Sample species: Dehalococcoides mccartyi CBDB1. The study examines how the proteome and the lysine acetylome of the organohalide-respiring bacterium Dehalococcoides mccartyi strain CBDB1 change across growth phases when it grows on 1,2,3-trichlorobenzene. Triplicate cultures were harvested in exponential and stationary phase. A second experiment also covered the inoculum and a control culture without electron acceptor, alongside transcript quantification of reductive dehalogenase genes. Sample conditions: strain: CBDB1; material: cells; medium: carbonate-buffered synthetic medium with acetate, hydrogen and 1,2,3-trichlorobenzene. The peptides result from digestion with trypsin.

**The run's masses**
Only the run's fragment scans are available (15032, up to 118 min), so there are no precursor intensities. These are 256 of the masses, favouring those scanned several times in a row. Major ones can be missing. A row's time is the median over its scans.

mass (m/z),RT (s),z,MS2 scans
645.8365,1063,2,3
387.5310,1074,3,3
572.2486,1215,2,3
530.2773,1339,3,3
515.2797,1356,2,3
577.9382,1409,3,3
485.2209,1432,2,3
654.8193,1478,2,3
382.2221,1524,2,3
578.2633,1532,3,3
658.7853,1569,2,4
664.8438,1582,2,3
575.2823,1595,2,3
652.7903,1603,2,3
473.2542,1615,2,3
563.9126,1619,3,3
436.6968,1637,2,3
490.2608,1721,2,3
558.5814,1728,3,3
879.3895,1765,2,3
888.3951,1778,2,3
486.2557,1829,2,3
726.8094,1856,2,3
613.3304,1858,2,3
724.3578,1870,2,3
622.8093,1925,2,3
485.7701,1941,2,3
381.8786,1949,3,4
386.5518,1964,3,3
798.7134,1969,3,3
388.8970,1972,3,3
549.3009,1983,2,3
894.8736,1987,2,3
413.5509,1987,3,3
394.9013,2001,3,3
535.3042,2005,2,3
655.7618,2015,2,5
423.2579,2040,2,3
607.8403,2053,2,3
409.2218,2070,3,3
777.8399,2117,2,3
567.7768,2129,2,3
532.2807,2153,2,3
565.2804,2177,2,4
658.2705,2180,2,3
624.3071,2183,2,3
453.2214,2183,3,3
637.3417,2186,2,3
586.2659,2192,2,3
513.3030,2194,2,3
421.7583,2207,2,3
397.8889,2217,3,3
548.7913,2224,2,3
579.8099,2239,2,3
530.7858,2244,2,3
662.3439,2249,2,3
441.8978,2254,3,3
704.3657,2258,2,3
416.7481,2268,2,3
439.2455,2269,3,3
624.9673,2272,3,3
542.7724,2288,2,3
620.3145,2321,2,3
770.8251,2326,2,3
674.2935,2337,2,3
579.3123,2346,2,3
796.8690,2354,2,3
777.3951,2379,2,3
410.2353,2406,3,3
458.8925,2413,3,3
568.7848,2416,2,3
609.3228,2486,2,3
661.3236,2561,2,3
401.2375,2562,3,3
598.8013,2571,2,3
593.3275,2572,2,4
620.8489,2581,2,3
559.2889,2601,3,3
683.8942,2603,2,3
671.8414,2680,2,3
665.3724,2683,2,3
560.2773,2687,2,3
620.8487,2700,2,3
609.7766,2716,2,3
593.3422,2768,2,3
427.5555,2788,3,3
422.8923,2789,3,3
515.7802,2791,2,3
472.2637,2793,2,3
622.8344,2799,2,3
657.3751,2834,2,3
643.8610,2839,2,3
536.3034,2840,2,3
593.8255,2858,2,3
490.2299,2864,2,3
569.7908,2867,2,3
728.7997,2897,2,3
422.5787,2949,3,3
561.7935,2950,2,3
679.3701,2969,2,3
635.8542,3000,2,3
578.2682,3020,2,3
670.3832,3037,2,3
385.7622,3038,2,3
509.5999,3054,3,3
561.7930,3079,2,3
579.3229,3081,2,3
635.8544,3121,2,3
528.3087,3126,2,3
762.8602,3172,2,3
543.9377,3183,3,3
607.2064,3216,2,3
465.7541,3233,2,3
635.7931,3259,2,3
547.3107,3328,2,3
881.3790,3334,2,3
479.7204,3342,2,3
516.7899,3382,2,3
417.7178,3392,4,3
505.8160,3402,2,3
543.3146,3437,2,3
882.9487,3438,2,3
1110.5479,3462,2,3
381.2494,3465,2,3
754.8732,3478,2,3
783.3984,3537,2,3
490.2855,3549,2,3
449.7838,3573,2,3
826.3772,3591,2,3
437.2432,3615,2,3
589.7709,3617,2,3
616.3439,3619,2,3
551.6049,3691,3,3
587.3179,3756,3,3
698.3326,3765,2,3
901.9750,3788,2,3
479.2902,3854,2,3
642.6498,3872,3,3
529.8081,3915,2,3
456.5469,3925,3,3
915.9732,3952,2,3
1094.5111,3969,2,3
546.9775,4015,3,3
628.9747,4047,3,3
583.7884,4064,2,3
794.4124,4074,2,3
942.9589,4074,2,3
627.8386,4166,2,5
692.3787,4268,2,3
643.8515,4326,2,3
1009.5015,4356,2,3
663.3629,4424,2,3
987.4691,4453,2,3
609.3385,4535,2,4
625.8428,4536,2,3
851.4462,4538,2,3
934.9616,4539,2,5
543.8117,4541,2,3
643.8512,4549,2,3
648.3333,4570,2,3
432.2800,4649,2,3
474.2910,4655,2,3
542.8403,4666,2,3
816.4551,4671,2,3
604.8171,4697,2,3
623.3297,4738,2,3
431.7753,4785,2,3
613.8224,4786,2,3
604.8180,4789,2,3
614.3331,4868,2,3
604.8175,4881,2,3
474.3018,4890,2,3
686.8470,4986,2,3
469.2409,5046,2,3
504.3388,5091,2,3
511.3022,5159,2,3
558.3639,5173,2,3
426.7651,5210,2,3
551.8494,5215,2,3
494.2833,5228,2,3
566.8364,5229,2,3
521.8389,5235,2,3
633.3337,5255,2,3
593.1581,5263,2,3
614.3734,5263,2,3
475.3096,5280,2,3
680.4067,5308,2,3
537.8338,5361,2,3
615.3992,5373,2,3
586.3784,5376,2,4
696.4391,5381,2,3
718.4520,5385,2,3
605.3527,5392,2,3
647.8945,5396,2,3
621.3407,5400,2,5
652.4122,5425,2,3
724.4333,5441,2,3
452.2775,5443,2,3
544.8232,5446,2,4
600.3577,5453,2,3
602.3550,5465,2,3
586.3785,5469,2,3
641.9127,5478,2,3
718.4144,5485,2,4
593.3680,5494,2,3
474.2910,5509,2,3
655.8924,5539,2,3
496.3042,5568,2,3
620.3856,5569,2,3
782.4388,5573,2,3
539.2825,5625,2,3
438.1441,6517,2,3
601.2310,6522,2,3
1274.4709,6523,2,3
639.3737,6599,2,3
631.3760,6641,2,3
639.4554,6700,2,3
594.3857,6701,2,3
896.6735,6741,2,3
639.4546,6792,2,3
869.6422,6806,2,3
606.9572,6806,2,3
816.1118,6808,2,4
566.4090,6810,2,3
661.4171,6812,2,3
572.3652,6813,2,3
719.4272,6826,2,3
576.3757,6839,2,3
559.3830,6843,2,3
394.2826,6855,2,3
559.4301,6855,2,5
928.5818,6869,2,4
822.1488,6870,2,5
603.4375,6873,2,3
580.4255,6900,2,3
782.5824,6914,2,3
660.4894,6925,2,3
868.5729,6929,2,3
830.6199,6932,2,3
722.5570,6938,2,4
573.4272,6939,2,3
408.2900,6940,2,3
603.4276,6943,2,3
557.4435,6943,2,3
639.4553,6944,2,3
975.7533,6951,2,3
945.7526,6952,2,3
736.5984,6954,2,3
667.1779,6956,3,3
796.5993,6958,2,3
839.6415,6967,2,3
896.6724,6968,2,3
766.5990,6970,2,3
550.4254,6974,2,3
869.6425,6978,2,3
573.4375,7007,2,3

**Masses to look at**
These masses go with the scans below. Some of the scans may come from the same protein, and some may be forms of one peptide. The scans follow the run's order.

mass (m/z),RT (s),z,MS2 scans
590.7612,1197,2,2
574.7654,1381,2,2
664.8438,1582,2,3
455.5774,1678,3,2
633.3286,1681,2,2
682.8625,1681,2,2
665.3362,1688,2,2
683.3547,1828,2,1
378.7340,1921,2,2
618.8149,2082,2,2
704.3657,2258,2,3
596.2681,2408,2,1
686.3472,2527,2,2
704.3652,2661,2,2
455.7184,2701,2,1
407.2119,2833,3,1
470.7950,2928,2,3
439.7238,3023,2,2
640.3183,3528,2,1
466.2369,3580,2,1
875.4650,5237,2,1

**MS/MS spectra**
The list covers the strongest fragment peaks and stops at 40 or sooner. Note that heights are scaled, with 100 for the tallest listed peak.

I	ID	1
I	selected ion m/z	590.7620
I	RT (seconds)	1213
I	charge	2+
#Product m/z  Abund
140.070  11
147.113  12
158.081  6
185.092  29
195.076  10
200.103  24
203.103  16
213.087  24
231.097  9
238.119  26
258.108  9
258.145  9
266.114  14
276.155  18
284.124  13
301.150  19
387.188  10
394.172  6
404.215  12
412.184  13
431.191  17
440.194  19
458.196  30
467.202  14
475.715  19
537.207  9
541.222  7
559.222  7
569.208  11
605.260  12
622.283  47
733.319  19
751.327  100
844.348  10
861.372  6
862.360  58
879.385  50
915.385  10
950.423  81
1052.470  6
First choice: ETAQEW[Dioxidation]QEK
Reliability: 0.90
Alternatives: nothing close
Source protein: Reductive dehalogenase (CVH13_01062, A0A2J1DWK1)
Explained peaks: 147.11 y1, 200.10 internal AQ, 203.10 a2, 213.09 b2-18, 231.10 b2, 258.11 internal QE, 258.15 y2-18, 276.16 y2, 284.12 b3-18, 301.15 internal TAQ, 387.19 y3-17, 404.22 y3, 412.18 b4-18, 431.19 y6-18^2, 440.19 y6^2, 467.20 y7-17^2, 475.72 y7^2, 541.22 b5-18, 605.26 y4-17, 622.28 y4, 733.32 y5-18, 751.33 y5, 861.37 y6-18, 862.36 y6-17, 879.39 y6, 950.42 y7

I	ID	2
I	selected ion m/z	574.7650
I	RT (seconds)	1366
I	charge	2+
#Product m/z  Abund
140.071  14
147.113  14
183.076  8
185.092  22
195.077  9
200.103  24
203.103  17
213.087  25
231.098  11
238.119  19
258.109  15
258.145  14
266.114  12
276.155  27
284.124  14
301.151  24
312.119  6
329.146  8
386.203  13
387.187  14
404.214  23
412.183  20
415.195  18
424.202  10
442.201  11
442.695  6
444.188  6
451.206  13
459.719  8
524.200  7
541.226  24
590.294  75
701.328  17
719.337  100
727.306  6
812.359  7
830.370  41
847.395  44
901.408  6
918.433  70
Compared with scan 1, the neutral mass is about 31.99 Da lighter. The peaks in common include that scan's b2, y1, y2 and y3. Moved by the same mass, divided by the ion's charge: scan 1's y4 to 590.29, y5 to 719.34, y6 to 847.40, y6^2 to 424.20, y7 to 918.43.
First choice: ETAQEWQEK
Reliability: 0.99
Alternatives: nothing close
Source protein: Reductive dehalogenase (CVH13_01062, A0A2J1DWK1)
Explained peaks: 147.11 y1, 200.10 internal AQ, 203.10 a2, 213.09 b2-18, 231.10 b2, 258.11 internal QE, 258.15 y2-18, 276.16 y2, 284.12 b3-18, 301.15 internal TAQ, 329.15 internal AQE, 386.20 y3-18, 387.19 y3-17, 404.21 y3, 412.18 b4-18, 415.20 y6-18^2, 424.20 y6^2, 444.19 internal QEW, 451.21 y7-17^2, 459.72 y7^2, 541.23 b5-18, 590.29 y4, 701.33 y5-18, 719.34 y5, 727.31 b6-18, 830.37 y6-17, 847.40 y6, 901.41 y7-17, 918.43 y7

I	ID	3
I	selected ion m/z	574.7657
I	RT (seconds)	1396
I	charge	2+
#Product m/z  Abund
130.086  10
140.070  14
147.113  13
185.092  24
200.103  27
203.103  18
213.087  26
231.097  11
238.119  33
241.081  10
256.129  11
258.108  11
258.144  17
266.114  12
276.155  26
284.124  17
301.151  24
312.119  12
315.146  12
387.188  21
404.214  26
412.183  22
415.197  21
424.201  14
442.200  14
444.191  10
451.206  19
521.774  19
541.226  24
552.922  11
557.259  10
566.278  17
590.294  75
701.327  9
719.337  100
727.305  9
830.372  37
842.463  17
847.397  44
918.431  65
The same precursor as scan 2. The peaks in common include that scan's y1, y2, y3, y4, y5, y6, y6^2 and y7.
First choice: ETAQEWQEK
Reliability: 0.99
Alternatives: nothing close
Source protein: Reductive dehalogenase (CVH13_01062, A0A2J1DWK1)
Explained peaks: 130.09 y1-17, 147.11 y1, 200.10 internal AQ, 203.10 a2, 213.09 b2-18, 231.10 b2, 258.11 internal QE, 258.14 y2-18, 276.16 y2, 284.12 b3-18, 301.15 internal TAQ, 315.15 internal WQ, 387.19 y3-17, 404.21 y3, 412.18 b4-18, 415.20 y6-18^2, 424.20 y6^2, 444.19 internal QEW, 451.21 y7-17^2, 541.23 b5-18, 590.29 y4, 701.33 y5-18, 719.34 y5, 727.31 b6-18, 830.37 y6-17, 847.40 y6, 918.43 y7

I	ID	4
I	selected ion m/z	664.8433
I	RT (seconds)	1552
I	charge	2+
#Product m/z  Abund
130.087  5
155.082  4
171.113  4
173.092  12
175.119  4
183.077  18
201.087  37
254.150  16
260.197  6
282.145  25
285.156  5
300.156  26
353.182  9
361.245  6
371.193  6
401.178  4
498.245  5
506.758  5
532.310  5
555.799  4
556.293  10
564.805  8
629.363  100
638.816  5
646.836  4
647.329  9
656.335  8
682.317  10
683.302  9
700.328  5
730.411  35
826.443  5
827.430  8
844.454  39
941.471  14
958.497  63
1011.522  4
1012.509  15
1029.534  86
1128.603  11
First choice: EAVANNTPGNTLK
Reliability: 0.99
Alternatives: nothing close
Source protein: Reductive dehalogenase (CVH13_01062, A0A2J1DWK1)
Explained peaks: 130.09 y1-17, 155.08 internal PG, 171.11 internal AV, 173.09 a2, 183.08 b2-18, 201.09 b2, 260.20 y2, 282.15 b3-18, 285.16 internal VAN, 300.16 b3, 353.18 b4-18, 361.25 y3, 371.19 b4, 401.18 internal ANNT, 506.76 y10-17^2, 532.31 y5, 555.80 y11-18^2, 556.29 y11-17^2, 564.81 y11^2, 629.36 y6, 656.34 p-17^2, 682.32 b7-18, 683.30 b7-17, 700.33 b7, 730.41 y7, 826.44 y8-18, 827.43 y8-17, 844.45 y8, 941.47 y9-17, 958.50 y9, 1011.52 y10-18, 1012.51 y10-17, 1029.53 y10, 1128.60 y11

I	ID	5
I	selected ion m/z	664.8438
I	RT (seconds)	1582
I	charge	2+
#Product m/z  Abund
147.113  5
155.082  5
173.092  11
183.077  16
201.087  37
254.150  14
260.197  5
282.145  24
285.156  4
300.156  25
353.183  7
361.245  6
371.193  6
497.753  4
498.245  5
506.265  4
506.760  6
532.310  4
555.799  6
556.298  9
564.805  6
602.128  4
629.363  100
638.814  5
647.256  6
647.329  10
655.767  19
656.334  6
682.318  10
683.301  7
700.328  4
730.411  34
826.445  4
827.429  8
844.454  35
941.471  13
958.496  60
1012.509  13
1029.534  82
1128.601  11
The same precursor as scan 4. Shared peaks include scan 4's y5, y6, y7, y8, y9, y10, y11 and y11^2.
First choice: EAVANNTPGNTLK
Reliability: 0.99
Alternatives: nothing close
Source protein: Reductive dehalogenase (CVH13_01062, A0A2J1DWK1)
Explained peaks: 147.11 y1, 155.08 internal PG, 173.09 a2, 183.08 b2-18, 201.09 b2, 260.20 y2, 282.15 b3-18, 285.16 internal VAN, 300.16 b3, 353.18 b4-18, 361.25 y3, 371.19 b4, 506.27 y10-18^2, 506.76 y10-17^2, 532.31 y5, 555.80 y11-18^2, 564.81 y11^2, 629.36 y6, 656.33 p-17^2, 682.32 b7-18, 683.30 b7-17, 700.33 b7, 730.41 y7, 826.45 y8-18, 827.43 y8-17, 844.45 y8, 941.47 y9-17, 958.50 y9, 1012.51 y10-17, 1029.53 y10, 1128.60 y11

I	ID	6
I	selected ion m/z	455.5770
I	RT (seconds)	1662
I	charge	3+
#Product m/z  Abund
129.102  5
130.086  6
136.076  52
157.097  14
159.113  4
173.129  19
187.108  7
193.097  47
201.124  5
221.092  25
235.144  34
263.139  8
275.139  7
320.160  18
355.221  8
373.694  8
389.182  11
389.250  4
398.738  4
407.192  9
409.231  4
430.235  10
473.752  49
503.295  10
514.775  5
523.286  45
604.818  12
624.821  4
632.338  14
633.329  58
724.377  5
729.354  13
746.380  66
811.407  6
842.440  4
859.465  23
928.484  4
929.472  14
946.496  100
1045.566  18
First choice: VGYVSINENNKK
Reliability: 0.99
Alternatives: nothing close
Source protein: Reductive dehalogenase (CVH13_01062, A0A2J1DWK1)
Explained peaks: 129.10 a2, 130.09 y1-17, 136.08 imm. Y, 157.10 b2, 159.11 internal VS-28, 173.13 internal SI-28, 187.11 internal VS, 193.10 internal GY-28, 201.12 internal SI, 221.09 internal GY, 235.14 internal YV-28, 263.14 internal YV, 320.16 b3, 373.69 y6^2, 389.25 y3, 407.19 internal GYVS, 430.24 y7^2, 473.75 y8^2, 503.30 y4, 514.78 y9-17^2, 523.29 y9^2, 604.82 y10^2, 624.82 y11-17^2, 632.34 y5, 633.33 y11^2, 729.35 y6-17, 746.38 y6, 842.44 y7-17, 859.47 y7, 928.48 y8-18, 929.47 y8-17, 946.50 y8, 1045.57 y9

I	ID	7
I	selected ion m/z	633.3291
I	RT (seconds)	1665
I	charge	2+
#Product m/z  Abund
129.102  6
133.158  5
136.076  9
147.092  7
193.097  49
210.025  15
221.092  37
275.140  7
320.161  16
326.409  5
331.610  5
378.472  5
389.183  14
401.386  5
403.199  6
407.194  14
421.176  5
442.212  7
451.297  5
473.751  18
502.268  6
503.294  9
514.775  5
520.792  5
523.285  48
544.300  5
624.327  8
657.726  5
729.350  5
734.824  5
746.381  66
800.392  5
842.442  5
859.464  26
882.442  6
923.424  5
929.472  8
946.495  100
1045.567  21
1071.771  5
Relative to scan 6, the neutral mass is about 99.07 Da lighter. Recurring here: scan 6's y4, y6, y7, y8, y8^2, y9 and y9^2. Moved by the same mass: scan 6's b3 to 221.09 (b2 here).
First choice: GYVSINENNKK
Reliability: 0.99
Alternatives: nothing close
Source protein: Reductive dehalogenase (CVH13_01062, A0A2J1DWK1)
Explained peaks: 129.10 y1-18, 136.08 imm. Y, 193.10 a2, 221.09 b2, 320.16 b3, 389.18 b4-18, 407.19 b4, 473.75 y8^2, 502.27 b5-18, 503.29 y4, 514.78 y9-17^2, 523.29 y9^2, 624.33 p-18^2, 729.35 y6-17, 746.38 y6, 842.44 y7-17, 859.46 y7, 929.47 y8-17, 946.50 y8, 1045.57 y9

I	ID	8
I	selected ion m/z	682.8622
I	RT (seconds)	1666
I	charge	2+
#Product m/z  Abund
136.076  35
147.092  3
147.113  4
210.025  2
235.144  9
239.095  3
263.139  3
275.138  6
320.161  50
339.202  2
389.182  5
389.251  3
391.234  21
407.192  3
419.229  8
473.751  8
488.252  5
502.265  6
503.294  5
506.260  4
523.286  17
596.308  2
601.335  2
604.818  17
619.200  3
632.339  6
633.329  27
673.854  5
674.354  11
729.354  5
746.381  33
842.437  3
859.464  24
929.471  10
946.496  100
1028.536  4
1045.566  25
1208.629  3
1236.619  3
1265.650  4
The same neutral mass as scan 6, in a different charge state and at about the same time. Recurring here: that scan's y6, y7, y8, y8^2, y9, y9^2, y10^2 and y11^2.
First choice: VGYVSINENNKK
Reliability: 0.99
Alternatives: nothing close
Source protein: Reductive dehalogenase (CVH13_01062, A0A2J1DWK1)
Explained peaks: 136.08 imm. Y, 147.11 y1, 235.14 internal YV-28, 263.14 internal YV, 320.16 b3, 389.25 y3, 391.23 a4, 407.19 internal GYVS, 419.23 b4, 473.75 y8^2, 488.25 b5-18, 503.29 y4, 506.26 b5, 523.29 y9^2, 596.31 y10-17^2, 601.34 b6-18, 604.82 y10^2, 632.34 y5, 633.33 y11^2, 673.85 p-18^2, 674.35 p-17^2, 729.35 y6-17, 746.38 y6, 842.44 y7-17, 859.46 y7, 929.47 y8-17, 946.50 y8, 1028.54 y9-17, 1045.57 y9, 1208.63 y10, 1265.65 y11

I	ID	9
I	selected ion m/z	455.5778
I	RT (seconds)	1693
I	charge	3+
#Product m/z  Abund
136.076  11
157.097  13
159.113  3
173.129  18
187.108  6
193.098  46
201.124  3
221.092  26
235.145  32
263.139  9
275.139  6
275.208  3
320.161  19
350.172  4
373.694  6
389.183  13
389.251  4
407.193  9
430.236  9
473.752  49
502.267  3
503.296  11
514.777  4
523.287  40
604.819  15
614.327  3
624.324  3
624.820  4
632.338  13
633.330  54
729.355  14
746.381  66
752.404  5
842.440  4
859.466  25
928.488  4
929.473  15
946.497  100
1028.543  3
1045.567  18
Same neutral mass as scan 8, at another charge and at about the same time. Recurring here: that scan's y6, y7, y8, y8^2, y9, y9^2, y10^2 and y11^2.
First choice: VGYVSINENNKK
Reliability: 0.99
Alternatives: nothing close
Source protein: Reductive dehalogenase (CVH13_01062, A0A2J1DWK1)
Explained peaks: 136.08 imm. Y, 157.10 b2, 159.11 internal VS-28, 173.13 internal SI-28, 187.11 internal VS, 193.10 internal GY-28, 201.12 internal SI, 221.09 internal GY, 235.15 internal YV-28, 263.14 internal YV, 275.21 y2, 320.16 b3, 350.17 internal YVS, 373.69 y6^2, 389.25 y3, 407.19 internal GYVS, 430.24 y7^2, 473.75 y8^2, 503.30 y4, 514.78 y9-17^2, 523.29 y9^2, 604.82 y10^2, 614.33 y5-18, 624.32 y11-18^2, 624.82 y11-17^2, 632.34 y5, 633.33 y11^2, 729.36 y6-17, 746.38 y6, 842.44 y7-17, 859.47 y7, 928.49 y8-18, 929.47 y8-17, 946.50 y8, 1028.54 y9-17, 1045.57 y9

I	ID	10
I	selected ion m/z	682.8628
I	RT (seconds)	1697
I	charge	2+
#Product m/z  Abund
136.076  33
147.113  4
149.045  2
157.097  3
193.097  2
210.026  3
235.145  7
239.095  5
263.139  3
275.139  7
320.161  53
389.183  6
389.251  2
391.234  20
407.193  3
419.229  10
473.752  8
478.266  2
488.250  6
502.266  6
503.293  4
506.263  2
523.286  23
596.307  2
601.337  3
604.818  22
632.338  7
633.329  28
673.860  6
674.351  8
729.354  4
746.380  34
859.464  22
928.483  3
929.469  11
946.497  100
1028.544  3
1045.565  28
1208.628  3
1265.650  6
Same neutral mass as scan 9, in a different charge state and at about the same time. Recurring here: that scan's y6, y7, y8, y8^2, y9, y9^2, y10^2 and y11^2.
First choice: VGYVSINENNKK
Reliability: 0.99
Alternatives: nothing close
Source protein: Reductive dehalogenase (CVH13_01062, A0A2J1DWK1)
Explained peaks: 136.08 imm. Y, 147.11 y1, 157.10 b2, 235.15 internal YV-28, 263.14 internal YV, 320.16 b3, 389.25 y3, 391.23 a4, 407.19 internal GYVS, 419.23 b4, 473.75 y8^2, 478.27 a5, 488.25 b5-18, 503.29 y4, 506.26 b5, 523.29 y9^2, 596.31 y10-17^2, 601.34 b6-18, 604.82 y10^2, 632.34 y5, 633.33 y11^2, 673.86 p-18^2, 674.35 p-17^2, 729.35 y6-17, 746.38 y6, 859.46 y7, 928.48 y8-18, 929.47 y8-17, 946.50 y8, 1028.54 y9-17, 1045.57 y9, 1208.63 y10, 1265.65 y11

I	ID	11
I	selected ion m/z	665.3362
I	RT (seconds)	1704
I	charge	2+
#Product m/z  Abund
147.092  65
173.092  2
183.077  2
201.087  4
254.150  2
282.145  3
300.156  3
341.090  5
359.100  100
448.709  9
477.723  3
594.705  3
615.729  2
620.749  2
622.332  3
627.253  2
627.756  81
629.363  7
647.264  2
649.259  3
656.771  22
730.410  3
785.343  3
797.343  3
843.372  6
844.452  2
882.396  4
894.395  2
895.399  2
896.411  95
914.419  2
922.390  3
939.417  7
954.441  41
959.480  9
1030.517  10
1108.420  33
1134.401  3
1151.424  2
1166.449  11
Relative to scan 5, the neutral mass is about 0.98 Da heavier. Recurring here: scan 5's b2, b3, y6, y7 and y8. Moved by the same mass: scan 5's y9 to 959.48, y10 to 1030.52.
First choice: EAVAN[Deamidated]NTPGNTLK
Reliability: 0.85
Alternatives: EAVANN[Deamidated]TPGNTLK (0.05)
These differ only in where the modification sits.
Source protein: Reductive dehalogenase (CVH13_01062, A0A2J1DWK1)
Explained peaks for the leading candidate: 173.09 a2, 183.08 b2-18, 201.09 b2, 282.15 b3-18, 300.16 b3, 629.36 y6, 730.41 y7, 844.45 y8, 959.48 y9, 1030.52 y10

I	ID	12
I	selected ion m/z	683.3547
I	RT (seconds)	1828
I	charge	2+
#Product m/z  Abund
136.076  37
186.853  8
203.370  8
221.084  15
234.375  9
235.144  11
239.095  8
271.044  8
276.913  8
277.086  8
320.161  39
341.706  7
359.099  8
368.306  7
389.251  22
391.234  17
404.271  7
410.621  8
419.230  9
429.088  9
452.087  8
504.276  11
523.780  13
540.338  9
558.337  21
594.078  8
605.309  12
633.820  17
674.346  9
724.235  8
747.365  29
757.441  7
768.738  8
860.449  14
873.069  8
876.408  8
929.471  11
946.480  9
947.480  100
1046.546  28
Relative to scan 9, the neutral mass is about 0.98 Da heavier. Recurring here: scan 9's b3 and y3. Moved by the same mass: that scan's y4 to 504.28, y6 to 747.37, y7 to 860.45, y8 to 947.48, y9 to 1046.55.
First choice: VGYVSINEN[Deamidated]NKK
Reliability: 0.95
Alternatives: nothing close
Source protein: Reductive dehalogenase (CVH13_01062, A0A2J1DWK1)
Explained peaks: 136.08 imm. Y, 320.16 b3, 389.25 y3, 391.23 a4, 419.23 b4, 504.28 y4, 523.78 y9^2, 605.31 y10^2, 633.82 y11^2, 674.35 p-18^2, 747.37 y6, 860.45 y7, 929.47 y8-18, 947.48 y8, 1046.55 y9

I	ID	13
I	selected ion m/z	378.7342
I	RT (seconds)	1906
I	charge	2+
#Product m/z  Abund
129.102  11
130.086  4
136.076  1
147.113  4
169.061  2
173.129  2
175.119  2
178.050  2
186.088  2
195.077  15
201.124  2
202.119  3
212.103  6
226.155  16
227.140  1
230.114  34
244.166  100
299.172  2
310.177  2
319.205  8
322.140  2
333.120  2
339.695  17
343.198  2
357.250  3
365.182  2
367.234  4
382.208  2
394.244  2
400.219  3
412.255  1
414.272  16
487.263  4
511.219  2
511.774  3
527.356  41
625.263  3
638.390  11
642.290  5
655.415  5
First choice: TQLGIPK
Reliability: 0.99
Alternatives: nothing close
Source protein: Reductive dehalogenase (CVH13_01062, A0A2J1DWK1)
Explained peaks: 129.10 y1-18, 130.09 y1-17, 147.11 y1, 202.12 a2, 212.10 b2-18, 226.16 y2-18, 227.14 y2-17, 230.11 b2, 244.17 y2, 299.17 internal QLG, 343.20 b3, 357.25 y3, 382.21 b4-18, 400.22 b4, 412.26 internal QLGI, 414.27 y4, 527.36 y5, 638.39 y6-17, 655.42 y6

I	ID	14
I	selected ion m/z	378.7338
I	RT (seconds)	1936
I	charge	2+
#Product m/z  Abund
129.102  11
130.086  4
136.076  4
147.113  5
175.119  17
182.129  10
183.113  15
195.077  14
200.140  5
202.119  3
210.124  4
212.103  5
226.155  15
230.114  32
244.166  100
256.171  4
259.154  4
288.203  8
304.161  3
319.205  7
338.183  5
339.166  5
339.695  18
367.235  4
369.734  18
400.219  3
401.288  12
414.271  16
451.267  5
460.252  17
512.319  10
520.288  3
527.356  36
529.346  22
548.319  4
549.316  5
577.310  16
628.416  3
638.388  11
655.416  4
Same precursor as scan 13. Recurring here: that scan's b2, b4, y1, y2, y4, y5 and y6.
First choice: TQLGIPK
Reliability: 0.99
Alternatives: nothing close
Source protein: Reductive dehalogenase (CVH13_01062, A0A2J1DWK1)
Explained peaks: 129.10 y1-18, 130.09 y1-17, 147.11 y1, 202.12 a2, 212.10 b2-18, 226.16 y2-18, 230.11 b2, 244.17 y2, 400.22 b4, 414.27 y4, 527.36 y5, 638.39 y6-17, 655.42 y6

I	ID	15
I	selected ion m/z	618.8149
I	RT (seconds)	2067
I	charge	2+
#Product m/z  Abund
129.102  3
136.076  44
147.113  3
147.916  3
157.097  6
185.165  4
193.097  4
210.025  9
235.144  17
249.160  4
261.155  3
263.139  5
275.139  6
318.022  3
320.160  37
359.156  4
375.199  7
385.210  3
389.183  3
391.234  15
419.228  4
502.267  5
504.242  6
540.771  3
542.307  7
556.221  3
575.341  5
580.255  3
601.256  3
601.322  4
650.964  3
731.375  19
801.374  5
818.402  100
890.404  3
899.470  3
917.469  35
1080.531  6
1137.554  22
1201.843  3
Compared with scan 6, the neutral mass is about 128.09 Da lighter. The peaks in common include scan 6's b2 and b3. Shifted by that mass: scan 6's y3 to 261.16 (y2 here), y4 to 375.20 (y3 here), y5 to 504.24 (y4 here), y7 to 731.38 (y6 here), y8 to 818.40 (y7 here).
First choice: VGYVSINENNK
Reliability: 0.99
Alternatives: nothing close
Source protein: Reductive dehalogenase (CVH13_01062, A0A2J1DWK1)
Explained peaks: 129.10 a2, 136.08 imm. Y, 147.11 y1, 157.10 b2, 235.14 internal YV-28, 261.16 y2, 263.14 internal YV, 320.16 b3, 375.20 y3, 391.23 a4, 419.23 b4, 504.24 y4, 540.77 y9^2, 601.26 y5-17, 731.38 y6, 801.37 y7-17, 818.40 y7, 917.47 y8, 1080.53 y9, 1137.55 y10

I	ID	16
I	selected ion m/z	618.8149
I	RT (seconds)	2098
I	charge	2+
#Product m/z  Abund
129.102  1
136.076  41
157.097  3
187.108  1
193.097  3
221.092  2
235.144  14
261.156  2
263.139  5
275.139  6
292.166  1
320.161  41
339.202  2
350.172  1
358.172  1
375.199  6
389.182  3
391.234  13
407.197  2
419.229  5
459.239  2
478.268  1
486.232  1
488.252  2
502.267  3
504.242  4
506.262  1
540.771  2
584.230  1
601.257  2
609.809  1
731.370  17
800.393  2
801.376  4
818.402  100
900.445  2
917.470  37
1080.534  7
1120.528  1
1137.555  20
Same precursor as scan 15. Shared peaks include that scan's y3, y4, y6, y7, y8, y9, y9^2 and y10.
First choice: VGYVSINENNK
Reliability: 0.99
Alternatives: nothing close
Source protein: Reductive dehalogenase (CVH13_01062, A0A2J1DWK1)
Explained peaks: 129.10 a2, 136.08 imm. Y, 157.10 b2, 187.11 internal VS, 193.10 internal GY-28, 221.09 internal GY, 235.14 internal YV-28, 261.16 y2, 263.14 internal YV, 292.17 a3, 320.16 b3, 350.17 internal YVS, 358.17 y3-17, 375.20 y3, 391.23 a4, 419.23 b4, 459.24 y8^2, 478.27 a5, 486.23 y4-18, 488.25 b5-18, 504.24 y4, 506.26 b5, 540.77 y9^2, 601.26 y5-17, 609.81 p-18^2, 731.37 y6, 800.39 y7-18, 801.38 y7-17, 818.40 y7, 900.45 y8-17, 917.47 y8, 1080.53 y9, 1120.53 y10-17, 1137.56 y10

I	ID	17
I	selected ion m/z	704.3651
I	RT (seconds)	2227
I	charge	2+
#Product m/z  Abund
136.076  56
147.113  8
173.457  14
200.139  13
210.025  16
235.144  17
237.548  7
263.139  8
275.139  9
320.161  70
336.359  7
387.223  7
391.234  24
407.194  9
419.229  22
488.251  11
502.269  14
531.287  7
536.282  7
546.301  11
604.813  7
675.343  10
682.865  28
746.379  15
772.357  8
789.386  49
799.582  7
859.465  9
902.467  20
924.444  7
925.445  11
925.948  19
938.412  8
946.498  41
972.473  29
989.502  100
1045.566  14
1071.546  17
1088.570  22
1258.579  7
Compared with scan 9, the neutral mass is about 43.00 Da heavier. Recurring here: scan 9's b3. Shifted by that mass: scan 9's y4 to 546.30, y5 to 675.34, y6 to 789.39, y7 to 902.47, y8 to 989.50.
First choice: VGYVSINENNK[Carbamyl]K
Reliability: 0.85
Alternatives: nothing close
Source protein: Reductive dehalogenase (CVH13_01062, A0A2J1DWK1)
Explained peaks: 136.08 imm. Y, 147.11 y1, 235.14 internal YV-28, 263.14 internal YV, 320.16 b3, 391.23 a4, 407.19 internal GYVS, 419.23 b4, 488.25 b5-18, 546.30 y4, 675.34 y5, 772.36 y6-17, 789.39 y6, 902.47 y7, 972.47 y8-17, 989.50 y8, 1071.55 y9-17, 1088.57 y9

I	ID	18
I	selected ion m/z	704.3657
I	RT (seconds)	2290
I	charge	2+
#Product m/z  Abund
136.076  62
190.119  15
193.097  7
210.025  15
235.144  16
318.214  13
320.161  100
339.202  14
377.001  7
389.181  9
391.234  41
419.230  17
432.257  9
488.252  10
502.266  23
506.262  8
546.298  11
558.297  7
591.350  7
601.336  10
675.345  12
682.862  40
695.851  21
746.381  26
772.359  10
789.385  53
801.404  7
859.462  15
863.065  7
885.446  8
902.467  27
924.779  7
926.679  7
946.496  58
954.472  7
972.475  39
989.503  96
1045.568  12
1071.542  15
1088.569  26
The same precursor as scan 17. Recurring here: scan 17's b3, b4, y4, y5, y6, y7, y8 and y9.
First choice: VGYVSINENNK[Carbamyl]K
Reliability: 0.65
Alternatives: VGYVSINENNKK[Carbamyl] (0.25)
These differ only in where the modification sits.
Source protein: Reductive dehalogenase (CVH13_01062, A0A2J1DWK1)
Explained peaks for the leading candidate: 136.08 imm. Y, 318.21 y2, 320.16 b3, 391.23 a4, 419.23 b4, 432.26 y3, 488.25 b5-18, 506.26 b5, 546.30 y4, 601.34 b6-18, 675.35 y5, 695.85 p-17^2, 772.36 y6-17, 789.39 y6, 885.45 y7-17, 902.47 y7, 972.48 y8-17, 989.50 y8, 1071.54 y9-17, 1088.57 y9

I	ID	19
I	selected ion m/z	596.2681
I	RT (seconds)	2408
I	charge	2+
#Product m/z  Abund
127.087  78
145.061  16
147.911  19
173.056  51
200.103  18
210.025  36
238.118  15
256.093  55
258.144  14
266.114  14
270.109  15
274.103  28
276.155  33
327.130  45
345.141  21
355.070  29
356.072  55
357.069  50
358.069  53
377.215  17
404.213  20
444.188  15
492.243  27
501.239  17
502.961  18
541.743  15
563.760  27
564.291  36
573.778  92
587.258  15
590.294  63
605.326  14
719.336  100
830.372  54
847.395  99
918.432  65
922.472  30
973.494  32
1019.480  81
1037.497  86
Compared with scan 3, this peptide measures about 43.00 Da heavier. Recurring here: that scan's y2, y3, y4, y5, y6 and y7. Shifted by that mass: scan 3's b2 to 274.10.
First choice: [Carbamyl]-ETAQEWQEK
Reliability: 0.90
Alternatives: nothing close
Source protein: Reductive dehalogenase (CVH13_01062, A0A2J1DWK1)
Explained peaks: 145.06 a1, 173.06 b1, 200.10 internal AQ, 256.09 b2-18, 258.14 y2-18, 274.10 b2, 276.16 y2, 327.13 b3-18, 345.14 b3, 404.21 y3, 444.19 internal QEW, 501.24 y8-18^2, 587.26 p-18^2, 590.29 y4, 719.34 y5, 830.37 y6-17, 847.40 y6, 918.43 y7, 1019.48 y8

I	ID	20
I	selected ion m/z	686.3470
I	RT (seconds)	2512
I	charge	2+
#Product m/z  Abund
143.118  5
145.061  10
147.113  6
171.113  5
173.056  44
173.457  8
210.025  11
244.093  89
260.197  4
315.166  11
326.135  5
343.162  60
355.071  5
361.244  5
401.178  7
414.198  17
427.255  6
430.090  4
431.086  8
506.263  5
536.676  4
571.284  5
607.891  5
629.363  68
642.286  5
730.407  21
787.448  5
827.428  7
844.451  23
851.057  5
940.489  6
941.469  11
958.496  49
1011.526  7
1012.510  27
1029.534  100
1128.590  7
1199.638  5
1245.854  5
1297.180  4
Relative to scan 5, the neutral mass is about 43.01 Da heavier. Recurring here: scan 5's y1, y2, y3, y6, y7, y8, y9 and y10. Shifted by that mass: that scan's b2 to 244.09, b3 to 343.16, b4 to 414.20.
First choice: [Carbamyl]-EAVANNTPGNTLK
Reliability: 0.90
Alternatives: nothing close
Source protein: Reductive dehalogenase (CVH13_01062, A0A2J1DWK1)
Explained peaks: 143.12 internal AV-28, 145.06 a1, 147.11 y1, 171.11 internal AV, 173.06 b1, 244.09 b2, 260.20 y2, 315.17 a3, 343.16 b3, 361.24 y3, 401.18 internal ANNT, 414.20 b4, 506.26 y10-18^2, 629.36 y6, 642.29 b6, 730.41 y7, 827.43 y8-17, 844.45 y8, 940.49 y9-18, 941.47 y9-17, 958.50 y9, 1011.53 y10-18, 1012.51 y10-17, 1029.53 y10, 1199.64 y12

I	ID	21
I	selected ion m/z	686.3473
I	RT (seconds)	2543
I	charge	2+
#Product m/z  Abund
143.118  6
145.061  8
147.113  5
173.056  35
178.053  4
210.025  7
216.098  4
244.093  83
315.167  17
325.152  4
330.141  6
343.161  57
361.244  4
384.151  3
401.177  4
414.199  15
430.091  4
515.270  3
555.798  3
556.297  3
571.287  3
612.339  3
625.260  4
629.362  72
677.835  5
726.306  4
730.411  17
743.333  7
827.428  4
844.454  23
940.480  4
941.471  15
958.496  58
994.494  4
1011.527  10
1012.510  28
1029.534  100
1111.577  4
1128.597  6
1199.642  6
Same precursor as scan 20. Shared peaks include that scan's y1, y3, y6, y7, y8, y9, y10 and y12.
First choice: [Carbamyl]-EAVANNTPGNTLK
Reliability: 0.90
Alternatives: nothing close
Source protein: Reductive dehalogenase (CVH13_01062, A0A2J1DWK1)
Explained peaks: 145.06 a1, 147.11 y1, 173.06 b1, 216.10 a2, 244.09 b2, 315.17 a3, 325.15 b3-18, 330.14 internal NNT, 343.16 b3, 361.24 y3, 401.18 internal ANNT, 414.20 b4, 515.27 y10^2, 555.80 y11-18^2, 556.30 y11-17^2, 612.34 y6-17, 625.26 b6-17, 629.36 y6, 677.84 p-17^2, 726.31 b7-17, 730.41 y7, 743.33 b7, 827.43 y8-17, 844.45 y8, 940.48 y9-18, 941.47 y9-17, 958.50 y9, 1011.53 y10-18, 1012.51 y10-17, 1029.53 y10, 1111.58 y11-17, 1128.60 y11, 1199.64 y12

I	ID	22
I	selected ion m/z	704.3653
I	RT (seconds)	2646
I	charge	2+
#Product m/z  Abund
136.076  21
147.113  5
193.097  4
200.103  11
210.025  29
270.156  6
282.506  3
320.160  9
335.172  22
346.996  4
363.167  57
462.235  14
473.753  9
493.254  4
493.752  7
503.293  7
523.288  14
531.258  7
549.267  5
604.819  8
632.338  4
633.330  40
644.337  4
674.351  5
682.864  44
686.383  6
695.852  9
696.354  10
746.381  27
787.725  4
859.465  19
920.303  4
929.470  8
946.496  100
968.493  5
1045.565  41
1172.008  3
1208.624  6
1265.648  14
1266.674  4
Against scan 9, the neutral mass is about 43.00 Da heavier. Recurring here: scan 9's y6, y7, y8, y8^2, y9, y9^2, y10^2 and y11^2. Shifted by that mass: scan 9's b2 to 200.10, b3 to 363.17.
First choice: [Carbamyl]-VGYVSINENNKK
Reliability: 0.90
Alternatives: nothing close
Source protein: Reductive dehalogenase (CVH13_01062, A0A2J1DWK1)
Explained peaks: 136.08 imm. Y, 147.11 y1, 200.10 b2, 320.16 internal GYV, 335.17 a3, 363.17 b3, 462.24 b4, 473.75 y8^2, 503.29 y4, 523.29 y9^2, 531.26 b5-18, 549.27 b5, 604.82 y10^2, 632.34 y5, 633.33 y11^2, 644.34 b6-18, 695.85 p-17^2, 696.35 p-17^2 M+1, 746.38 y6, 859.47 y7, 929.47 y8-17, 946.50 y8, 1045.57 y9, 1208.62 y10, 1265.65 y11

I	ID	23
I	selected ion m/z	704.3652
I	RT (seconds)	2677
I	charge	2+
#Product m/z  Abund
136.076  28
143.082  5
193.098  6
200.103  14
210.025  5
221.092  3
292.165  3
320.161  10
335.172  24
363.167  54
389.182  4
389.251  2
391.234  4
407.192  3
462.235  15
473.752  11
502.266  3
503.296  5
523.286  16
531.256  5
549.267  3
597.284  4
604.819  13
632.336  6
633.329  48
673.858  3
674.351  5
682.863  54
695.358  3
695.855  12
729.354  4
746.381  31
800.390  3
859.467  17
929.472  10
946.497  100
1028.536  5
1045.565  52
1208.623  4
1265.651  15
The same precursor as scan 22. Shared peaks include scan 22's y8, y8^2, y9, y9^2, y10, y10^2, y11 and y11^2.
First choice: [Carbamyl]-VGYVSINENNKK
Reliability: 0.90
Alternatives: nothing close
Source protein: Reductive dehalogenase (CVH13_01062, A0A2J1DWK1)
Explained peaks: 136.08 imm. Y, 143.08 b1, 193.10 internal GY-28, 200.10 b2, 221.09 internal GY, 320.16 internal GYV, 335.17 a3, 363.17 b3, 389.25 y3, 407.19 internal GYVS, 462.24 b4, 473.75 y8^2, 503.30 y4, 523.29 y9^2, 531.26 b5-18, 549.27 b5, 604.82 y10^2, 632.34 y5, 633.33 y11^2, 695.36 p-18^2, 695.86 p-17^2, 729.35 y6-17, 746.38 y6, 859.47 y7, 929.47 y8-17, 946.50 y8, 1028.54 y9-17, 1045.57 y9, 1208.62 y10, 1265.65 y11

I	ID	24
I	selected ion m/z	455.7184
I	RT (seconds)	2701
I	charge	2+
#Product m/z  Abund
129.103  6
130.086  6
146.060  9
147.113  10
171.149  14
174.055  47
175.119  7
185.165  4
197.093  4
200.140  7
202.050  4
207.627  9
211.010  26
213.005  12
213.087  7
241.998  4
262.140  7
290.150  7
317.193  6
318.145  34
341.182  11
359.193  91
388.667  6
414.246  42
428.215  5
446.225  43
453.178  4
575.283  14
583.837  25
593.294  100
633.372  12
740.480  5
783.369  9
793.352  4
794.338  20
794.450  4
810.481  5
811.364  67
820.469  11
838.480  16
First choice: VW[Dioxidation]FSPDK
Reliability: 0.90
Alternatives: nothing close
Source protein: Reductive dehalogenase (CVH13_01062, A0A2J1DWK1)
Explained peaks: 129.10 y1-18, 130.09 y1-17, 147.11 y1, 213.09 internal PD, 262.14 y2, 290.15 a2, 318.15 b2, 341.18 y3-18, 359.19 y3, 428.22 y4-18, 446.23 y4, 453.18 internal W[Dioxidation]FS, 575.28 y5-18, 593.29 y5, 793.35 y6-18, 794.34 y6-17, 811.36 y6

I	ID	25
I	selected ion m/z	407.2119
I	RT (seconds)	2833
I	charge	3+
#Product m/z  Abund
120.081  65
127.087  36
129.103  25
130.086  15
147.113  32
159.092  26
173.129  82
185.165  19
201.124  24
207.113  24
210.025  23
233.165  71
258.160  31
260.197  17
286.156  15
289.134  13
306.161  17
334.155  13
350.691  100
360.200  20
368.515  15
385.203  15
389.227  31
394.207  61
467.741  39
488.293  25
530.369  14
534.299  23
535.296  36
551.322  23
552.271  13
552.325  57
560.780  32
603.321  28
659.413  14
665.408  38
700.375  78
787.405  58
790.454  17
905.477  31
First choice: VWFSPDKANR
Reliability: 0.99
Alternatives: nothing close
Source protein: Reductive dehalogenase (CVH13_01062, A0A2J1DWK1)
Explained peaks: 120.08 imm. F, 159.09 imm. W, 258.16 a2, 286.16 b2, 306.16 internal WF-28, 334.16 internal WF, 350.69 y6^2, 360.20 y3, 385.20 y7-18^2, 394.21 y7^2, 467.74 y8^2, 488.29 y4, 552.27 y9-17^2, 560.78 y9^2, 603.32 y5, 700.38 y6, 787.41 y7

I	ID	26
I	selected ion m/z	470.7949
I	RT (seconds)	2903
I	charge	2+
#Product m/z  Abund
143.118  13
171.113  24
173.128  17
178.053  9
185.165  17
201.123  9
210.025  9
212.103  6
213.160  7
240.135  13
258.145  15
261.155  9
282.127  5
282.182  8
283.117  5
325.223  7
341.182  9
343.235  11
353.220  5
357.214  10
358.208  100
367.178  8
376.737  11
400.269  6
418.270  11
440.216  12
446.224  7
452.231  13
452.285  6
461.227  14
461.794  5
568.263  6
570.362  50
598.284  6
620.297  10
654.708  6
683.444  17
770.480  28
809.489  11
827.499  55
First choice: LGSLVLPNK
Reliability: 0.99
Alternatives: nothing close
Source protein: Reductive dehalogenase (CVH13_01062, A0A2J1DWK1)
Explained peaks: 143.12 a2, 171.11 b2, 173.13 internal SL-28, 185.17 internal LV-28, 201.12 internal SL, 212.10 internal PN, 213.16 internal LV, 240.14 b3-18, 258.15 b3, 261.16 y2, 341.18 y3-17, 353.22 b4-18, 357.21 internal GSLV, 358.21 y3, 376.74 y7-18^2, 452.29 b5-18, 461.79 p-18^2, 570.36 y5, 683.44 y6, 770.48 y7, 809.49 y8-18, 827.50 y8

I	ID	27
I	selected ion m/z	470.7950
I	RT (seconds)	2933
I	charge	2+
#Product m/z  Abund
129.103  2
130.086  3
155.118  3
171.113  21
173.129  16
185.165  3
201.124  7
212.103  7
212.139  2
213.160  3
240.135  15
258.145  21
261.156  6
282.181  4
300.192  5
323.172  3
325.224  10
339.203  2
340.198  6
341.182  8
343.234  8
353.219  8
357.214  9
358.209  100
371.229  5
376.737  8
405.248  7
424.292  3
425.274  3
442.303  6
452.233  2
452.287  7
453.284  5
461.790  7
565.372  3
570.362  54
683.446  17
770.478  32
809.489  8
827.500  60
The same precursor as scan 26. Recurring here: that scan's b2, b3, y2, y3, y5, y6, y7 and y8.
First choice: LGSLVLPNK
Reliability: 0.99
Alternatives: nothing close
Source protein: Reductive dehalogenase (CVH13_01062, A0A2J1DWK1)
Explained peaks: 129.10 y1-18, 130.09 y1-17, 171.11 b2, 173.13 internal SL-28, 185.17 internal LV-28, 201.12 internal SL, 212.10 internal PN, 213.16 internal LV, 240.14 b3-18, 258.15 b3, 261.16 y2, 282.18 internal SLV-18, 300.19 internal SLV, 340.20 y3-18, 341.18 y3-17, 343.23 a4, 353.22 b4-18, 357.21 internal GSLV, 358.21 y3, 371.23 b4, 376.74 y7-18^2, 405.25 y8-18^2, 452.29 b5-18, 453.28 y4-18, 461.79 p-18^2, 565.37 b6-18, 570.36 y5, 683.45 y6, 770.48 y7, 809.49 y8-18, 827.50 y8

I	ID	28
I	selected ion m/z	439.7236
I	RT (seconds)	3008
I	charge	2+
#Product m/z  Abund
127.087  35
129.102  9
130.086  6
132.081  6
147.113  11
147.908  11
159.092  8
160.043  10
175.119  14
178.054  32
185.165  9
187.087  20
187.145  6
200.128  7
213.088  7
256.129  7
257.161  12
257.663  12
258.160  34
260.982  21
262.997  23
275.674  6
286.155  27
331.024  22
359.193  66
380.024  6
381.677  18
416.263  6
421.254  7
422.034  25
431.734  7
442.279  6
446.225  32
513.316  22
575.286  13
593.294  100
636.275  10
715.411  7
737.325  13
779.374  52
Relative to scan 24, this peptide measures about 31.99 Da lighter. Recurring here: scan 24's y1, y3, y4 and y5. Shifted by that mass: scan 24's b2 to 286.16, y6 to 779.37.
First choice: VWFSPDK
Reliability: 0.99
Alternatives: nothing close
Source protein: Reductive dehalogenase (CVH13_01062, A0A2J1DWK1)
Explained peaks: 129.10 y1-18, 130.09 y1-17, 147.11 y1, 159.09 imm. W, 213.09 internal PD, 258.16 a2, 286.16 b2, 359.19 y3, 381.68 y6-17^2, 446.23 y4, 575.29 y5-18, 593.29 y5, 779.37 y6

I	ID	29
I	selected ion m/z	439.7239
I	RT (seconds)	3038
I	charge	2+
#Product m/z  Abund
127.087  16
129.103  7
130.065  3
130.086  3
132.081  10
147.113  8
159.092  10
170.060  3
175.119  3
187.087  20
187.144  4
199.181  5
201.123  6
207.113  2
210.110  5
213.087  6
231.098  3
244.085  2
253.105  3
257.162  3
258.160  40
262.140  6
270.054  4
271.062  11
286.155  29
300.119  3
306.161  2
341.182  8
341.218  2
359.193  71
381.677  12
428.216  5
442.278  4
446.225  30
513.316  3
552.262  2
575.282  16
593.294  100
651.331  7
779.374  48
The same precursor as scan 28. Shared peaks include that scan's b2, y1, y3, y4, y5 and y6.
First choice: VWFSPDK
Reliability: 0.99
Alternatives: nothing close
Source protein: Reductive dehalogenase (CVH13_01062, A0A2J1DWK1)
Explained peaks: 129.10 y1-18, 130.09 y1-17, 147.11 y1, 159.09 imm. W, 213.09 internal PD, 258.16 a2, 262.14 y2, 286.16 b2, 300.12 internal SPD, 341.18 y3-18, 359.19 y3, 381.68 y6-17^2, 428.22 y4-18, 446.23 y4, 575.28 y5-18, 593.29 y5, 779.37 y6

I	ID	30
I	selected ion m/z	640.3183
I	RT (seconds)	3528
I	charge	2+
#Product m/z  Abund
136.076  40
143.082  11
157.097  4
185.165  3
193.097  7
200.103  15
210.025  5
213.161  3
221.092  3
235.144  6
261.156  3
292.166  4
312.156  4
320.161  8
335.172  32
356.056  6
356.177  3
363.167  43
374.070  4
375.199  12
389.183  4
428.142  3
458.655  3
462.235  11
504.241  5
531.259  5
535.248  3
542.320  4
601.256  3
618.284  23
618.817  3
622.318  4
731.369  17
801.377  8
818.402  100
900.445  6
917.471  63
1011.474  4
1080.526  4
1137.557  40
Compared with scan 15, the neutral mass is about 43.01 Da heavier. The peaks in common include that scan's y2, y3, y4, y6, y7, y8, y9 and y10. Moved by the same mass: scan 15's b2 to 200.10, b3 to 363.17, b4 to 462.24.
First choice: [Carbamyl]-VGYVSINENNK
Reliability: 0.90
Alternatives: nothing close
Source protein: Reductive dehalogenase (CVH13_01062, A0A2J1DWK1)
Explained peaks: 136.08 imm. Y, 143.08 b1, 193.10 internal GY-28, 200.10 b2, 221.09 internal GY, 261.16 y2, 320.16 internal GYV, 335.17 a3, 363.17 b3, 375.20 y3, 462.24 b4, 504.24 y4, 531.26 b5-18, 601.26 y5-17, 618.28 y5, 731.37 y6, 801.38 y7-17, 818.40 y7, 900.45 y8-17, 917.47 y8, 1080.53 y9, 1137.56 y10

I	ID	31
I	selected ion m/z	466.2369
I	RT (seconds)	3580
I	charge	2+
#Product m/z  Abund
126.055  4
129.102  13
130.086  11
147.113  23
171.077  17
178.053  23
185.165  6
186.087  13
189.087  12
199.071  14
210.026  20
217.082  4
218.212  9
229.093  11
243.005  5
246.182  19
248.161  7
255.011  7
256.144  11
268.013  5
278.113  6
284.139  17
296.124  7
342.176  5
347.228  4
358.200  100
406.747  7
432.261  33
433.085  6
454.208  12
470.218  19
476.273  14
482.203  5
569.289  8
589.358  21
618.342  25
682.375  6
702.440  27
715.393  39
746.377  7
First choice: ESPWWVK
Reliability: 0.95
Alternatives: nothing close
Source protein: Reductive dehalogenase (CVH13_01062, A0A2J1DWK1)
Explained peaks: 129.10 y1-18, 130.09 y1-17, 147.11 y1, 189.09 a2, 199.07 b2-18, 217.08 b2, 246.18 y2, 256.14 internal PW-28, 284.14 internal PW, 296.12 b3-18, 358.20 y5^2, 432.26 y3, 470.22 internal PWW, 482.20 b4-18, 569.29 internal PWWV, 618.34 y4, 715.39 y5

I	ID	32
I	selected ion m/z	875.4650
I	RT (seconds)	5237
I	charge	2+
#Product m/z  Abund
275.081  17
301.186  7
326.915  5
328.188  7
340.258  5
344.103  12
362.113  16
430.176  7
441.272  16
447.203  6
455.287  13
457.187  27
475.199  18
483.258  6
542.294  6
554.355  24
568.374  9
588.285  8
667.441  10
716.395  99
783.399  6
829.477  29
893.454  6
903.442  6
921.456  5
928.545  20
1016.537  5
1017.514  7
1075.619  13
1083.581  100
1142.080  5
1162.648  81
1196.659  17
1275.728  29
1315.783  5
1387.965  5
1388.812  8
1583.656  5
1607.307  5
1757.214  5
First choice: C[Carbamidomethyl]NSLISFVIPQSGISK
Reliability: 0.99
Alternatives: nothing close
Source protein: Reductive dehalogenase (CVH13_01062, A0A2J1DWK1)
Explained peaks: 275.08 b2, 344.10 b3-18, 362.11 b3, 447.20 a4, 457.19 b4-18, 475.20 b4, 483.26 internal PQSGI, 588.29 b5, 716.40 y7, 829.48 y8, 893.45 a8, 903.44 b8-18, 921.46 b8, 928.55 y9, 1016.54 b9-18, 1017.51 b9-17, 1075.62 y10, 1162.65 y11, 1275.73 y12, 1388.81 y13

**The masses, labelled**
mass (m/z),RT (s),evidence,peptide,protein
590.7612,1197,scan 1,ETAQEW[Dioxidation]QEK,Reductive dehalogenase (A0A2J1DWK1)
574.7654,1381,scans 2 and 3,ETAQEWQEK,Reductive dehalogenase (A0A2J1DWK1)
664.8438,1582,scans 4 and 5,EAVANNTPGNTLK,Reductive dehalogenase (A0A2J1DWK1)
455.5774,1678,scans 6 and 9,VGYVSINENNKK,Reductive dehalogenase (A0A2J1DWK1)
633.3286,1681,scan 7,GYVSINENNKK,Reductive dehalogenase (A0A2J1DWK1)
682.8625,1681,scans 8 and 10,VGYVSINENNKK,Reductive dehalogenase (A0A2J1DWK1)
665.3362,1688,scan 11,EAVAN[Deamidated]NTPGNTLK (site uncertain),Reductive dehalogenase (A0A2J1DWK1)
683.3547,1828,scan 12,VGYVSINEN[Deamidated]NKK,Reductive dehalogenase (A0A2J1DWK1)
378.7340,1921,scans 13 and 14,TQLGIPK,Reductive dehalogenase (A0A2J1DWK1)
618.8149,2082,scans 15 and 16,VGYVSINENNK,Reductive dehalogenase (A0A2J1DWK1)
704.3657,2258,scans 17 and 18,VGYVSINENNK[Carbamyl]K,Reductive dehalogenase (A0A2J1DWK1)
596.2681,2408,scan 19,[Carbamyl]-ETAQEWQEK,Reductive dehalogenase (A0A2J1DWK1)
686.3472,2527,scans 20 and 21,[Carbamyl]-EAVANNTPGNTLK,Reductive dehalogenase (A0A2J1DWK1)
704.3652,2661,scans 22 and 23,[Carbamyl]-VGYVSINENNKK,Reductive dehalogenase (A0A2J1DWK1)
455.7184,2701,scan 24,VW[Dioxidation]FSPDK,Reductive dehalogenase (A0A2J1DWK1)
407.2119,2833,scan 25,VWFSPDKANR,Reductive dehalogenase (A0A2J1DWK1)
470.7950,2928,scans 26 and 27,LGSLVLPNK,Reductive dehalogenase (A0A2J1DWK1)
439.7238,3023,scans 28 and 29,VWFSPDK,Reductive dehalogenase (A0A2J1DWK1)
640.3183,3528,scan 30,[Carbamyl]-VGYVSINENNK,Reductive dehalogenase (A0A2J1DWK1)
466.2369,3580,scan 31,ESPWWVK,Reductive dehalogenase (A0A2J1DWK1)
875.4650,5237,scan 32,C[Carbamidomethyl]NSLISFVIPQSGISK,Reductive dehalogenase (A0A2J1DWK1)

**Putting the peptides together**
- Scans 1, 2, 3, 4, 5, 6, 7, 8, 9, 10, 11, 12, 13, 14, 15, 16, 17, 18, 19, 20, 21, 22, 23, 24, 25, 26, 27, 28, 29, 30, 31 and 32: 11 peptides of Reductive dehalogenase (CVH13_01062, A0A2J1DWK1). These scans cover residues 49-55, 86-94, 101-113, 163-169, 193-214 and 237-261 of its 488 residues.